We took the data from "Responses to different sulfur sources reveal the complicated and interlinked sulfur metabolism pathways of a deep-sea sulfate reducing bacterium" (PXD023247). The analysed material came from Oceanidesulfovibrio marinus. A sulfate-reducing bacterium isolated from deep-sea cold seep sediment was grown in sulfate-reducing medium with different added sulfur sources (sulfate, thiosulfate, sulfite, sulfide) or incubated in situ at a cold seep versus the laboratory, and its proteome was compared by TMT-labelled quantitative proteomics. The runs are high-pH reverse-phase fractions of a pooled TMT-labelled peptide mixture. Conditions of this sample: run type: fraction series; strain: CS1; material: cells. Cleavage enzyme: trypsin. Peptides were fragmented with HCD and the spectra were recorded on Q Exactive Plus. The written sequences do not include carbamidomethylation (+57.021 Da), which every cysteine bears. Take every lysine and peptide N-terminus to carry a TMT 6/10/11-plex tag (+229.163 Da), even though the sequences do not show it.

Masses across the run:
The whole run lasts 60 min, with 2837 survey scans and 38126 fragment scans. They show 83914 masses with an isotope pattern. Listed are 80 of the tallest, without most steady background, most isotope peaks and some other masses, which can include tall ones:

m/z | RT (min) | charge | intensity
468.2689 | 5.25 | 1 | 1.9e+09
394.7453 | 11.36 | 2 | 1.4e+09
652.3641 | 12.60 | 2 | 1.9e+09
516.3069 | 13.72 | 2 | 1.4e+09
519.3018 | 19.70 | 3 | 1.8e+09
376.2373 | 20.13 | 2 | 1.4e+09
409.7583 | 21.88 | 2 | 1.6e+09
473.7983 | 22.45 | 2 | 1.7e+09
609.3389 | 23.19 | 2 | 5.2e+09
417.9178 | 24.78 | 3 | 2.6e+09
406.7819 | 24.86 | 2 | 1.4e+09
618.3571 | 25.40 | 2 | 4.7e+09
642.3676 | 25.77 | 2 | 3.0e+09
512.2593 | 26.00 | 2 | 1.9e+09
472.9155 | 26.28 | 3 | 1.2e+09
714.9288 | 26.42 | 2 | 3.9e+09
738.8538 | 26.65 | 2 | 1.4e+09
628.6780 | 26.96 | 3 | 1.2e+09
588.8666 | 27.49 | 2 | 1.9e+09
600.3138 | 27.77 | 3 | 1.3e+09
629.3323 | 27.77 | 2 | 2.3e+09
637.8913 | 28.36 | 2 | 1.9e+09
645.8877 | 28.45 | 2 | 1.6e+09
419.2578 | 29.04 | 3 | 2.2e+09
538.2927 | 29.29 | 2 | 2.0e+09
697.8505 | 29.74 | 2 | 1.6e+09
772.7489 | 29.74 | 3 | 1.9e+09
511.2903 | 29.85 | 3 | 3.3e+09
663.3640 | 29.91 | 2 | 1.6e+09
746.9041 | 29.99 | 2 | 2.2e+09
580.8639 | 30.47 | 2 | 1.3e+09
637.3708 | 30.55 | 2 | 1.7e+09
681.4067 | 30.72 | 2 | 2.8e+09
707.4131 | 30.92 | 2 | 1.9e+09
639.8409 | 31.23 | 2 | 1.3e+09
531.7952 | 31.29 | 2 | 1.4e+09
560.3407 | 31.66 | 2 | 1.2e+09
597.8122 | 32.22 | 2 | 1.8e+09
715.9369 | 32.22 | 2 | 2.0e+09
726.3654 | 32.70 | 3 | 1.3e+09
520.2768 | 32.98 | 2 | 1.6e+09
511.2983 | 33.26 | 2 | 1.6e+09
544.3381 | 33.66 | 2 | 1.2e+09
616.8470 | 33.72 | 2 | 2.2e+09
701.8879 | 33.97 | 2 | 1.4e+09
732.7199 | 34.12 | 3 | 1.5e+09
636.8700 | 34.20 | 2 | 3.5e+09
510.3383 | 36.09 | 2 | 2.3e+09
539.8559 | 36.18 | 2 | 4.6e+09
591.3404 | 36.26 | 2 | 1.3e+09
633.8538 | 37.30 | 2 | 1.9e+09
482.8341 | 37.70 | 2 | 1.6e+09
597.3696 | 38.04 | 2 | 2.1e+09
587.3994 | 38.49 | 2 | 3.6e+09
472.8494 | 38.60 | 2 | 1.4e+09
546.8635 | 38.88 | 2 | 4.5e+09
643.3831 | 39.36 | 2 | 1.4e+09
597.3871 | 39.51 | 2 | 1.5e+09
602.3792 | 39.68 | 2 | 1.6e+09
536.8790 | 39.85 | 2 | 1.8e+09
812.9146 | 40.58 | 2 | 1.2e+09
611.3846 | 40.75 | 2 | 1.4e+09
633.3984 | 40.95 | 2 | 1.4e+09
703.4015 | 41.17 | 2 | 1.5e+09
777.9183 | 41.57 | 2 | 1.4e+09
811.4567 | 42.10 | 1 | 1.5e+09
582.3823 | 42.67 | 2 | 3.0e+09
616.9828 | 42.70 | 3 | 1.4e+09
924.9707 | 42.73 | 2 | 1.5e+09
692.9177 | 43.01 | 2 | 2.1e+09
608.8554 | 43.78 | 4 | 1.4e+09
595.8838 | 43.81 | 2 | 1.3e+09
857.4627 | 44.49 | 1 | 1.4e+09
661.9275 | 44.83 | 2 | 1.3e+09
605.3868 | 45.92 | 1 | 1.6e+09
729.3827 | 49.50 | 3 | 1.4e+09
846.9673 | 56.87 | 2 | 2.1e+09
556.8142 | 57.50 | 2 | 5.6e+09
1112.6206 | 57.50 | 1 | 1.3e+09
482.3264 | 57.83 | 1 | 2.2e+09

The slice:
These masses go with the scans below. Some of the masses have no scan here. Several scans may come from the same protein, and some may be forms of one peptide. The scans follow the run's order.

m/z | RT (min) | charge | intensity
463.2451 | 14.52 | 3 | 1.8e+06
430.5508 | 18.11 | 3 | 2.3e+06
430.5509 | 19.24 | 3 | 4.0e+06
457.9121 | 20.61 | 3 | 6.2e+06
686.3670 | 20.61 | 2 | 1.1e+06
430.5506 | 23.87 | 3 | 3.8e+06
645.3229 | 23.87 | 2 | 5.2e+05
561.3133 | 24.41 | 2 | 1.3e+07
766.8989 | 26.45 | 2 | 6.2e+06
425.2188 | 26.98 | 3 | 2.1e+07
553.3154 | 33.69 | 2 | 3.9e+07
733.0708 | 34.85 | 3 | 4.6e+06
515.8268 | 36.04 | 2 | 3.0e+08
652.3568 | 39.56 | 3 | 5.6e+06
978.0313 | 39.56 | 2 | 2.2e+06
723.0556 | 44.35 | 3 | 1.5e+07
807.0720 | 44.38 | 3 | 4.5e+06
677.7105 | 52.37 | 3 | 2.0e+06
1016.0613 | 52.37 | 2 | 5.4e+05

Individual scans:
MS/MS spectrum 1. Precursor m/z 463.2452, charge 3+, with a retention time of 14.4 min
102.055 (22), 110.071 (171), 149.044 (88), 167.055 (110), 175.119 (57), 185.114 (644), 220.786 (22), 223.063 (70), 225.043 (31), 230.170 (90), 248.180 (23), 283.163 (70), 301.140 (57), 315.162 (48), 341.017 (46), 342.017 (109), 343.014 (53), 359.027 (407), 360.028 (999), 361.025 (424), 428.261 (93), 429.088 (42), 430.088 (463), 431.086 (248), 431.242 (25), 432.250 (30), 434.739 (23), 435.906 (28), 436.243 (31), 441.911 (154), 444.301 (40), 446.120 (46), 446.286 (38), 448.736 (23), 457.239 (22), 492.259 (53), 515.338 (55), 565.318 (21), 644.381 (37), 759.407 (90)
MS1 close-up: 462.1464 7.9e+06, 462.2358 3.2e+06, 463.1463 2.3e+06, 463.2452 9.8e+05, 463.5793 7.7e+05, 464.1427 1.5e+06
Best hit: TLAEDHGM(+15.99)LR
Conf.: 75%
What each peak is: 175.119 [y1] | 492.259 [y4] | 315.162 [y5 2+] | 444.301 [b2] | 515.338 [b3] | 644.381 [b4] | 759.407 [b5] | 448.736 [b6 2+] | 428.261 [y4-CH4SO] | 565.318 [y5-CH4SO] | 283.163 [y5-CH4SO 2+] | 441.911 [precursor-CH4SO 3+] | 457.239 [precursor-H2O 3+] | 102.055 [imm(E)] | 110.071 [imm(H)] | 230.170 [intact tag]

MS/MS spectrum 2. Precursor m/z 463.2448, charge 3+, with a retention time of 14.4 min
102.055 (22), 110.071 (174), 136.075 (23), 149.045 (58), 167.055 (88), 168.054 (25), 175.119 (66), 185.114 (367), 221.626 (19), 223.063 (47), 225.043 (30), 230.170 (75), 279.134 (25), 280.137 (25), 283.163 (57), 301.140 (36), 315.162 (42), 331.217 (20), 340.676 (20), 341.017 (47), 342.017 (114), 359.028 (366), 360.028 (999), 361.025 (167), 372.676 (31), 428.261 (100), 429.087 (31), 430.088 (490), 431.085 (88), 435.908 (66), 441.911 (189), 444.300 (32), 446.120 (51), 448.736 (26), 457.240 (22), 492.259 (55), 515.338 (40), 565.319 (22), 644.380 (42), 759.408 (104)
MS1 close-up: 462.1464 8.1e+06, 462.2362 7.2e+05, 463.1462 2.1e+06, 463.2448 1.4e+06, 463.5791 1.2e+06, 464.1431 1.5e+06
Best hit: TLAEDHGM(+15.99)LR
Conf.: 90%
What each peak is: 175.119 [y1] | 492.259 [y4] | 315.162 [y5 2+] | 372.676 [y6 2+] | 331.217 [b1] | 444.300 [b2] | 515.338 [b3] | 644.380 [b4] | 759.408 [b5] | 448.736 [b6 2+] | 428.261 [y4-CH4SO] | 565.319 [y5-CH4SO] | 283.163 [y5-CH4SO 2+] | 340.676 [y6-CH4SO 2+] | 441.911 [precursor-CH4SO 3+] | 457.240 [precursor-H2O 3+] | 102.055 [imm(E)] | 110.071 [imm(H)] | 230.170 [intact tag]

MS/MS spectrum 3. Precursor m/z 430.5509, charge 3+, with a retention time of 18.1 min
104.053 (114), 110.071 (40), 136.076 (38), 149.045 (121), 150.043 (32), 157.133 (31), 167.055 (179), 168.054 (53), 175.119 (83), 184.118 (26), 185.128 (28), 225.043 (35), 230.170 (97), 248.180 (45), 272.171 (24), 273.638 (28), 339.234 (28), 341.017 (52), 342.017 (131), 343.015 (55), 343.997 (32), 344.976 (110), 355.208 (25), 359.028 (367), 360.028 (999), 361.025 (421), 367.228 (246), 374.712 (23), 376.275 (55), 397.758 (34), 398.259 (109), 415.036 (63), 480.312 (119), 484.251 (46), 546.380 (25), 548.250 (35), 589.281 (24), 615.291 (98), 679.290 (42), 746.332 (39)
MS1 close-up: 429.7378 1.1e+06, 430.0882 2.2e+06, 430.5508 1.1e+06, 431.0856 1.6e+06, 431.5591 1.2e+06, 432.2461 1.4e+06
Best hit: HIMMEM(+15.99)PR
Conf.: 95%
What each peak is: 175.119 [y1] | 272.171 [y2] | 548.250 [y4] | 679.290 [y5] | 367.228 [b1] | 184.118 [b1 2+] | 480.312 [b2] | 355.208 [y3-CH4SO] | 484.251 [y4-CH4SO] | 615.291 [y5-CH4SO] | 746.332 [y6-CH4SO] | 339.234 [a1] | 104.053 [imm(M)] | 110.071 [imm(H)] | 230.170 [intact tag]

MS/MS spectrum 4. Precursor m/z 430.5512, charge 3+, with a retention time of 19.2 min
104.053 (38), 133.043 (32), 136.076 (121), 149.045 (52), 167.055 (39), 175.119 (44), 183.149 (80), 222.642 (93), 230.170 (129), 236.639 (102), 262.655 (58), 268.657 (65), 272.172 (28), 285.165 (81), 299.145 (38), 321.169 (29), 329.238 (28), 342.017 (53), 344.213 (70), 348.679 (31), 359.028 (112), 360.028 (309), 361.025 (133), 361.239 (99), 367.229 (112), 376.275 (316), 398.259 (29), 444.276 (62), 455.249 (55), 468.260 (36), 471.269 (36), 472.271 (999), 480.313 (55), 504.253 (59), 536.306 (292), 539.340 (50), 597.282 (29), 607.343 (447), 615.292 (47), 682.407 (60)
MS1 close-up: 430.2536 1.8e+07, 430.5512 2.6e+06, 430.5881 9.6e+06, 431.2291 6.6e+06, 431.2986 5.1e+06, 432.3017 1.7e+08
Best hit: HIMMEM(+15.99)PR
Conf.: 20%
Runners-up: HIMM(+15.99)EMPR (prob. 15%); HIM(+15.99)MEMPR (prob. 10%)
The site of the modification is ambiguous.
What each peak is (first sequence): 175.119 [y1] | 272.172 [y2] | 367.229 [b1] | 480.313 [b2] | 615.292 [y5-CH4SO] | 104.053 [imm(M)] | 230.170 [intact tag]

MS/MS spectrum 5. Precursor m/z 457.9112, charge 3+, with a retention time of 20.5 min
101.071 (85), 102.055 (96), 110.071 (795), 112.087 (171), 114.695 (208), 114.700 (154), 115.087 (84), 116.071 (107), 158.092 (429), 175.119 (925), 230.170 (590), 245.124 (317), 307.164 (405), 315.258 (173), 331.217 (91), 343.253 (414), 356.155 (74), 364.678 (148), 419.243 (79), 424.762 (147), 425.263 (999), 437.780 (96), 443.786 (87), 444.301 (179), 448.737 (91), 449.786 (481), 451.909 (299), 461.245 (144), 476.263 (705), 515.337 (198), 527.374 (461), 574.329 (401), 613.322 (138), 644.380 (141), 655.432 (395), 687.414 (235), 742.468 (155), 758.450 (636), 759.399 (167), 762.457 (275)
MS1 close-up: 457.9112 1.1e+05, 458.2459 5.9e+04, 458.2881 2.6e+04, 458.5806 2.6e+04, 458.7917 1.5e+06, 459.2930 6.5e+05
Against scan 2, this peptide measures about 16.00 Da lighter. Shared peaks include that scan's b1, b2, b3, b4, b5, b6 2+ and y1. Moved by the same mass, divided by the ion's charge: that scan's y4 to 476.263, y5 2+ to 307.164, y6 2+ to 364.678.
Best hit: TLAEDHGMLR
Conf.: 90%
What each peak is: 175.119 [y1] | 419.243 [y3] | 476.263 [y4] | 613.322 [y5] | 307.164 [y5 2+] | 364.678 [y6 2+] | 331.217 [b1] | 444.301 [b2] | 515.337 [b3] | 644.380 [b4] | 759.399 [b5] | 448.737 [b6 2+] | 158.092 [y1-NH3] | 451.909 [precursor-H2O 3+] | 102.055 [imm(E)] | 110.071 [imm(H)] | 112.087 [imm(R-NH3)] | 230.170 [intact tag]

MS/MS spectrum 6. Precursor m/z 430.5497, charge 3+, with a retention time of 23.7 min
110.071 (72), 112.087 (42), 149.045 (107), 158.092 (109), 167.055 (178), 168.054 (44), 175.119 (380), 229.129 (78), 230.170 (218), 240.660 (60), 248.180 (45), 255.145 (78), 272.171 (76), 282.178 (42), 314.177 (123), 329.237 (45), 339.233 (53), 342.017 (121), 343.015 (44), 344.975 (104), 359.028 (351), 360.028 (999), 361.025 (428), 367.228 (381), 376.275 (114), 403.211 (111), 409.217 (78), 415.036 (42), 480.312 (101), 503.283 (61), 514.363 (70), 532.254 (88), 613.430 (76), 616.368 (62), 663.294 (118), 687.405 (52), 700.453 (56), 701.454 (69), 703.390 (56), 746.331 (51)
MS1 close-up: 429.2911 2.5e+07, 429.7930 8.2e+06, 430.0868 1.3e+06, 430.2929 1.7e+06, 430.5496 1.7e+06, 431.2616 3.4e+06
Same precursor as scan 3, but 6 min later. A modification may sit on another residue here, which would move the fragments between the two sites. The peaks in common include scan 3's b1, b2, y1 and y2.
Best hit: HIM(+15.99)MEMPR
Conf.: 99%
What each peak is: 175.119 [y1] | 272.171 [y2] | 403.211 [y3] | 532.254 [y4] | 663.294 [y5] | 367.228 [b1] | 480.312 [b2] | 240.660 [b2 2+] | 314.177 [b3 2+] | 158.092 [y1-NH3] | 255.145 [y2-NH3] | 746.331 [y6-CH4SO] | 339.233 [a1] | 409.217 [precursor-CH4SO 3+] | 110.071 [imm(H)] | 112.087 [imm(R-NH3)] | 230.170 [intact tag]

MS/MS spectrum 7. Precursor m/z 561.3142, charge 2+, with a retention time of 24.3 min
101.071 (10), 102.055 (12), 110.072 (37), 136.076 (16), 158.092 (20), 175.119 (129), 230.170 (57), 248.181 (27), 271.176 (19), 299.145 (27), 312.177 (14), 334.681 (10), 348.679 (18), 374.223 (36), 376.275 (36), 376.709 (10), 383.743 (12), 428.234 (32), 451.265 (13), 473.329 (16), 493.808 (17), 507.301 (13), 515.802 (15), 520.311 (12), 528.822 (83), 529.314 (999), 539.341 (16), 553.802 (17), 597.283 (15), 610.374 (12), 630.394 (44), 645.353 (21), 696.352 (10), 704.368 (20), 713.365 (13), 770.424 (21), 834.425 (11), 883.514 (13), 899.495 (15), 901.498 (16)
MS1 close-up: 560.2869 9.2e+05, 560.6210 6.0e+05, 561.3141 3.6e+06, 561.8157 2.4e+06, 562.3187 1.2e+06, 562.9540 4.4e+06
Best hit: M(+15.99)DGLTALR
Conf.: 90%
What each peak is: 175.119 [y1] | 630.394 [y6] | 834.425 [b6] | 158.092 [y1-NH3] | 271.176 [y2-NH3] | 428.234 [b2-CH4SO] | 770.424 [b6-CH4SO] | 883.514 [b7-CH4SO] | 529.314 [precursor-CH4SO 2+] | 230.170 [intact tag]

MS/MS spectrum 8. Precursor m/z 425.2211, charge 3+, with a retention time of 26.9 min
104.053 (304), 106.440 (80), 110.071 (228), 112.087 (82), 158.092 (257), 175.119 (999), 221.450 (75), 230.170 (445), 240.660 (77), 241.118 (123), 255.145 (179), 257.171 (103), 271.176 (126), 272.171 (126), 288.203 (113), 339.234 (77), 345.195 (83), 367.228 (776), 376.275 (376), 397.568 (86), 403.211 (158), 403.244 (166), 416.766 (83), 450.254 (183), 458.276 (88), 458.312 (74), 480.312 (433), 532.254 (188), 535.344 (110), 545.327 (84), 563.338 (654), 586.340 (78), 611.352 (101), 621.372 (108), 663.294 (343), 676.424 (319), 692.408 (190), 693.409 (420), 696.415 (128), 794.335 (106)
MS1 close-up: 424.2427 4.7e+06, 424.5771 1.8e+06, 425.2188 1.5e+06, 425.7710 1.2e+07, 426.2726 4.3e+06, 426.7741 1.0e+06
Against scan 6, this peptide measures about 15.99 Da lighter. Shared peaks include scan 6's b1, b2, b2 2+, y1, y2, y3, y4 and y5.
Best hit: HIMMEMPR
Conf.: 99%
What each peak is: 175.119 [y1] | 272.171 [y2] | 403.211 [y3] | 532.254 [y4] | 663.294 [y5] | 794.335 [y6] | 367.228 [b1] | 480.312 [b2] | 240.660 [b2 2+] | 611.352 [b3] | 158.092 [y1-NH3] | 255.145 [y2-NH3] | 339.234 [a1] | 104.053 [imm(M)] | 110.071 [imm(H)] | 112.087 [imm(R-NH3)] | 230.170 [intact tag]

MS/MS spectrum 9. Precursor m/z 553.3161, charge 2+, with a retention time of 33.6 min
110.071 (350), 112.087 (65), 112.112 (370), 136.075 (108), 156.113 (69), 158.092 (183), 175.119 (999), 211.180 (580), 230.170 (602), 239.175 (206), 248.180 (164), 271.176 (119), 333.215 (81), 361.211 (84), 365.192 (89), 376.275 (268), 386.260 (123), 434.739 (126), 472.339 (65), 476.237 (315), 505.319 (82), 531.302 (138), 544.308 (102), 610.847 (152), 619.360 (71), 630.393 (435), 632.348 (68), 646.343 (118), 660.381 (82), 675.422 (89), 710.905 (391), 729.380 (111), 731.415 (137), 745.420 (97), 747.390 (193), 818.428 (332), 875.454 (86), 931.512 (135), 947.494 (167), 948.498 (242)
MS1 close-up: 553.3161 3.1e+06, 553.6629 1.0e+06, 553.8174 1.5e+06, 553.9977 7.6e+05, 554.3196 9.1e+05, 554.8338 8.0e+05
Relative to scan 7, the neutral mass is about 16.00 Da lighter. The peaks in common include that scan's y1 and y6. Shifted by that mass: that scan's b6 to 818.428.
Best hit: MDGLTALR
Conf.: 99%
What each peak is: 175.119 [y1] | 630.393 [y6] | 745.420 [y7] | 361.211 [b1] | 476.237 [b2] | 646.343 [b4] | 747.390 [b5] | 818.428 [b6] | 931.512 [b7] | 158.092 [y1-NH3] | 271.176 [y2-NH3] | 729.380 [b5-H2O] | 333.215 [a1] | 544.308 [precursor-H2O 2+] | 112.087 [imm(R-NH3)] | 230.170 [intact tag]

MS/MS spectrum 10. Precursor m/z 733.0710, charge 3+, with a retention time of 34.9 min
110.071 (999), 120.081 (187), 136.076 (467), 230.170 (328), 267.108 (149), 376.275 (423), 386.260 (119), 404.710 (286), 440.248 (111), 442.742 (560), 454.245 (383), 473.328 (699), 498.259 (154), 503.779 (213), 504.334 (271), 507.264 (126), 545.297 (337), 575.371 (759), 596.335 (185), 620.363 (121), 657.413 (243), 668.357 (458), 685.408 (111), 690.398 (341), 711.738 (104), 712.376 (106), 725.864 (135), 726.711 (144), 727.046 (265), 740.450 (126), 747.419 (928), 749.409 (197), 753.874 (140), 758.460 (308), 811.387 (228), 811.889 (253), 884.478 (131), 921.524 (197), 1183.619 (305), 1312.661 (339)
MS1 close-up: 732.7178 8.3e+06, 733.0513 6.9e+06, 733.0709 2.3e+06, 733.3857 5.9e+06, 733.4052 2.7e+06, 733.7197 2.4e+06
Best hit: THQPDVVTLDIEM(+15.99)PK
Conf.: 99%
What each peak is: 376.275 [y1] | 473.328 [y2] | 620.363 [y3] | 749.409 [y4] | 596.335 [b3] | 404.710 [b5 2+] | 454.245 [b6 2+] | 503.779 [b7 2+] | 668.357 [b10 2+] | 685.408 [y4-CH4SO] | 545.297 [b8-H2O 2+] | 711.738 [precursor-CH4SO 3+] | 110.071 [imm(H)] | 230.170 [intact tag]
Probably co-isolated: GVTGLTYFDEHGDAQK (3+, m/z 732.72): 386.260 [b2] | 504.334 [y2] | 575.371 [y3] | 657.413 [b5] | 690.398 [y4] | 747.419 [y5] | 758.460 [b6] | 884.478 [y6] | 921.524 [b7] | 1183.619 [b9] | 1312.661 [b10]

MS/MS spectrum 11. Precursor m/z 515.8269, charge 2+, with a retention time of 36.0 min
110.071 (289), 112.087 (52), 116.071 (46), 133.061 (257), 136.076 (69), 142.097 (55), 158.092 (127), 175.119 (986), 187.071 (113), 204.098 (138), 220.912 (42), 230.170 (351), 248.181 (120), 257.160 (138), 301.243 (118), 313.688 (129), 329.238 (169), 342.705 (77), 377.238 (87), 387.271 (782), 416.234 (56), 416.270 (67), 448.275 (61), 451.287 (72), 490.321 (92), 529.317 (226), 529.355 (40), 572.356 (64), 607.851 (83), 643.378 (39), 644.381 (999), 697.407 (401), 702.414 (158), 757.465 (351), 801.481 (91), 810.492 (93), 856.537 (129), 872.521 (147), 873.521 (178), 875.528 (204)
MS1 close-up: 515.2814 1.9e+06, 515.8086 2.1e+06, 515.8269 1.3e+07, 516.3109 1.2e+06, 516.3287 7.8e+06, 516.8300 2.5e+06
Best hit: VSLDIVR
Conf.: 99%
What each peak is: 175.119 [y1] | 387.271 [y3] | 702.414 [y6] | 329.238 [b1] | 416.270 [b2] | 529.355 [b3] | 644.381 [b4] | 757.465 [b5] | 856.537 [b6] | 158.092 [y1-NH3] | 257.160 [y2-NH3] | 342.705 [y6-H2O 2+] | 301.243 [a1] | 112.087 [imm(R-NH3)] | 230.170 [intact tag]

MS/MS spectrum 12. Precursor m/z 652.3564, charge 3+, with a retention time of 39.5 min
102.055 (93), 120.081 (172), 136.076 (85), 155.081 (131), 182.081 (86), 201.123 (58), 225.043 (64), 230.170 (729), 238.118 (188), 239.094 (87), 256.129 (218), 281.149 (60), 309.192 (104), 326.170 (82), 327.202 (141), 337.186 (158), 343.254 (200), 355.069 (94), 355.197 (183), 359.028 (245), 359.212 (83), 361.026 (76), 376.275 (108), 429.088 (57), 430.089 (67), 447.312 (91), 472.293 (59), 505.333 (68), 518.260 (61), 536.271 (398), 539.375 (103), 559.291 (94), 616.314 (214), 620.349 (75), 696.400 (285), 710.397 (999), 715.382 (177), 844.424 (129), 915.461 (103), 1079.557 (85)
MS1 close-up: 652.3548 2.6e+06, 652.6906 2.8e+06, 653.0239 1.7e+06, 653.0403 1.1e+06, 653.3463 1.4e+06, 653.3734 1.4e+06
Best hit: EAEGVEAFKPGTVY
Conf.: 99%
What each peak is: 182.081 [y1] | 281.149 [y2] | 536.271 [y5] | 359.212 [b1] | 559.291 [b3] | 616.314 [b4] | 715.382 [b5] | 844.424 [b6] | 915.461 [b7] | 710.397 [b9 2+] | 518.260 [y5-H2O] | 155.081 [int. PG] | 201.123 [int. TV] | 238.118 [int. PGT-H2O] | 256.129 [int. PGT] | 355.197 [int. PGTV] | 505.333 [int. FK] | 102.055 [imm(E)] | 120.081 [imm(F)] | 136.076 [imm(Y)] | 230.170 [intact tag]

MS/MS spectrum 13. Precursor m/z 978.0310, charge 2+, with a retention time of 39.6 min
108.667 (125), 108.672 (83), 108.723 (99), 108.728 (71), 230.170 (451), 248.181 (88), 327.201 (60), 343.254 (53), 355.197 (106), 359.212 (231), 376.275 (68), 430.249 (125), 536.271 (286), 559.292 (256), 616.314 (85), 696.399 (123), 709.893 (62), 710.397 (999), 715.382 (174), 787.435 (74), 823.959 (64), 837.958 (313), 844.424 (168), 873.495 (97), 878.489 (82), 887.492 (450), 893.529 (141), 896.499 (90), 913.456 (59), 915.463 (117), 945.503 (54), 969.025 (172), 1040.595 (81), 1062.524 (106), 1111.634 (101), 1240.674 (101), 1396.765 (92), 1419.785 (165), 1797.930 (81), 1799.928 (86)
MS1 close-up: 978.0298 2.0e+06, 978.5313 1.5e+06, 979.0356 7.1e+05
Same neutral mass as scan 12, in a different charge state and at about the same time. Recurring here: that scan's b1, b3, b4, b5, b6, b7, b9 2+ and y5.
Best hit: EAEGVEAFKPGTVY
Conf.: 99%
What each peak is: 536.271 [y5] | 893.529 [y6] | 1040.595 [y7] | 1111.634 [y8] | 1240.674 [y9] | 1396.765 [y11] | 359.212 [b1] | 430.249 [b2] | 559.292 [b3] | 616.314 [b4] | 715.382 [b5] | 844.424 [b6] | 915.463 [b7] | 1062.524 [b8] | 1419.785 [b9] | 710.397 [b9 2+] | 787.435 [b11 2+] | 837.958 [b12 2+] | 887.492 [b13 2+] | 878.489 [b13-H2O 2+] | 969.025 [precursor-H2O 2+] | 355.197 [int. PGTV] | 230.170 [intact tag]

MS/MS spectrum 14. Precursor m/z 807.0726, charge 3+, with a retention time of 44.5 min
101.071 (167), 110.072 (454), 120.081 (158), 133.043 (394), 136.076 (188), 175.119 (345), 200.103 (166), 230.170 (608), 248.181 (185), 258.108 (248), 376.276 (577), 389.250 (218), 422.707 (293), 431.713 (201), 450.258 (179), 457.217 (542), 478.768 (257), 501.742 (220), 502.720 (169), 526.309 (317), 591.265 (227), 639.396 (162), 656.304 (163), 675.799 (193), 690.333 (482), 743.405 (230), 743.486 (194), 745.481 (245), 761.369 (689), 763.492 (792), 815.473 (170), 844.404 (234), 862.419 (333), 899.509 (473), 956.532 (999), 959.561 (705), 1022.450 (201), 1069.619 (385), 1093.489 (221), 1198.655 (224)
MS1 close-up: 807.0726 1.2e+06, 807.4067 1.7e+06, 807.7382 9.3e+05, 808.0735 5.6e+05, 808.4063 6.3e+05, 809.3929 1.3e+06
Best hit: MDDVATCAQEIGPYLHTLR
Conf.: 99%
What each peak is: 175.119 [y1] | 389.250 [y3] | 526.309 [y4] | 639.396 [y5] | 899.509 [y7] | 450.258 [y7 2+] | 956.532 [y8] | 478.768 [y8 2+] | 1069.619 [y9] | 1198.655 [y10] | 591.265 [b3] | 690.333 [b4] | 761.369 [b5] | 862.419 [b6] | 1022.450 [b7] | 1093.489 [b8] | 844.404 [b6-H2O] | 200.103 [int. AQ] | 258.108 [int. QE] | 101.071 [imm(Q)] | 110.072 [imm(H)] | 133.043 [imm(C(cam))] | 136.076 [imm(Y)] | 230.170 [intact tag]

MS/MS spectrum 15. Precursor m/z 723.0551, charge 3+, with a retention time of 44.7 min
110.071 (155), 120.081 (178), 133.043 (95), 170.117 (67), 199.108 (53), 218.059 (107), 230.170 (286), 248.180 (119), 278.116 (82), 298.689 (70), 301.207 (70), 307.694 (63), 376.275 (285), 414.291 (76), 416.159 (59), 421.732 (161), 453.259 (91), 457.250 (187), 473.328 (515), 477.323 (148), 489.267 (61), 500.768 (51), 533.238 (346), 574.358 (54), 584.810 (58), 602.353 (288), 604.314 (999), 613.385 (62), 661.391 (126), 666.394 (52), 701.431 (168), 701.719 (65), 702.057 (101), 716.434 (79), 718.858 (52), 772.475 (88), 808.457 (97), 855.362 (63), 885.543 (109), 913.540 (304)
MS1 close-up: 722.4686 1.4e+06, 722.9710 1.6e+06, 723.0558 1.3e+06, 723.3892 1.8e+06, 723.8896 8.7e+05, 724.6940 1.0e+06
Best hit: AIAQNDASCVVFGMPK at M+1
Conf.: 90%
What each peak is: 376.275 [y1] | 473.328 [y2] | 661.391 [y4] | 808.457 [y5] | 301.207 [b1] | 414.291 [b2] | 613.385 [b4] | 120.081 [imm(F)] | 133.043 [imm(C(cam))] | 230.170 [intact tag]

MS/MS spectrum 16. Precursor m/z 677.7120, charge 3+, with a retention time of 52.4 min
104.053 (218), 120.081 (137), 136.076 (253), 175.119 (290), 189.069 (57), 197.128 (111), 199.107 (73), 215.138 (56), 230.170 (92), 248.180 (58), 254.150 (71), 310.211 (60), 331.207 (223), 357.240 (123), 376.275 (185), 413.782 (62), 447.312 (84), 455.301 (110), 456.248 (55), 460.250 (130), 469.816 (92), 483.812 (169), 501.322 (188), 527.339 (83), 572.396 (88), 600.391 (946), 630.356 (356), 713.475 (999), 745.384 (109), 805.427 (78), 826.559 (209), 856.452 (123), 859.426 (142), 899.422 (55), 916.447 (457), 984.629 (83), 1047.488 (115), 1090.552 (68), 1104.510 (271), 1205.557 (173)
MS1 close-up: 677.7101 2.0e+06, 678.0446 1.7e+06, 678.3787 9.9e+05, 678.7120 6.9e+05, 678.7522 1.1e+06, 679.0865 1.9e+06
Best hit: TLGVILTGMGNDGLEGVR
Conf.: 99%
What each peak is: 175.119 [y1] | 331.207 [y3] | 460.250 [y4] | 630.356 [y6] | 745.384 [y7] | 859.426 [y8] | 916.447 [y9] | 1047.488 [y10] | 1104.510 [y11] | 1205.557 [y12] | 501.322 [b3] | 600.391 [b4] | 713.475 [b5] | 826.559 [b6] | 984.629 [b8] | 899.422 [y9-NH3] | 572.396 [a4] | 189.069 [int. GM] | 197.128 [int. LT-H2O] | 215.138 [int. LT] | 104.053 [imm(M)] | 230.170 [intact tag]

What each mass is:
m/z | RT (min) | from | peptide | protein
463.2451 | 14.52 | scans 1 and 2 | TLAEDHGM(+15.99)LR | GAF domain-containing protein (A0A6P1ZES4)
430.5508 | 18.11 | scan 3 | HIMMEM(+15.99)PR | cheB
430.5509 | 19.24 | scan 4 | HIMMEM(+15.99)PR (only a guess) | cheB, if the peptide is right
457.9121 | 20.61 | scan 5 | TLAEDHGMLR | GAF domain-containing protein (A0A6P1ZES4)
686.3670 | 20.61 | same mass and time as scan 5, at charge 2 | TLAEDHGMLR | GAF domain-containing protein (A0A6P1ZES4)
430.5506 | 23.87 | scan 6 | HIM(+15.99)MEMPR | cheB
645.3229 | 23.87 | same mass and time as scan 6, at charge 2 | HIM(+15.99)MEMPR | cheB
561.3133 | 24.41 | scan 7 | M(+15.99)DGLTALR | cheB
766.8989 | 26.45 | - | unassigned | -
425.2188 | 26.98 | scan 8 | HIMMEMPR | cheB
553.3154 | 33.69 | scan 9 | MDGLTALR | cheB
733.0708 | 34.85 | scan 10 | THQPDVVTLDIEM(+15.99)PK | cheB
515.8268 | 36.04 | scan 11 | VSLDIVR | cheB
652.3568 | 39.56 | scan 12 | EAEGVEAFKPGTVY | cheB
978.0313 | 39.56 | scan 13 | EAEGVEAFKPGTVY | cheB
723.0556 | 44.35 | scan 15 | AIAQNDASCVVFGMPK at M+1 | cheB
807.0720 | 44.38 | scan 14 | MDDVATCAQEIGPYLHTLR | GAF domain-containing protein (A0A6P1ZES4)
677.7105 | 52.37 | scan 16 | TLGVILTGMGNDGLEGVR | cheB
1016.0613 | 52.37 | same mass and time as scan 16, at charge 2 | TLGVILTGMGNDGLEGVR | cheB

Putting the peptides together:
- Scans 2, 5 and 14: 2 peptides of GAF domain-containing protein (DQK91_13385, A0A6P1ZES4). These scans cover residues 1-19 and 41-50 of its 526 residues. Scan 1 may belong here too.
- Scans 3, 6, 7, 8, 9, 10, 11, 12, 13, 15 and 16: 7 peptides of Protein-glutamate methylesterase/protein-glutamine glutaminase (cheB, A0A6P1ZIT9). These scans cover residues 51-81, 116-122, 228-241, 290-307 and 316-331 of its 359 residues. Scan 4 may belong here too.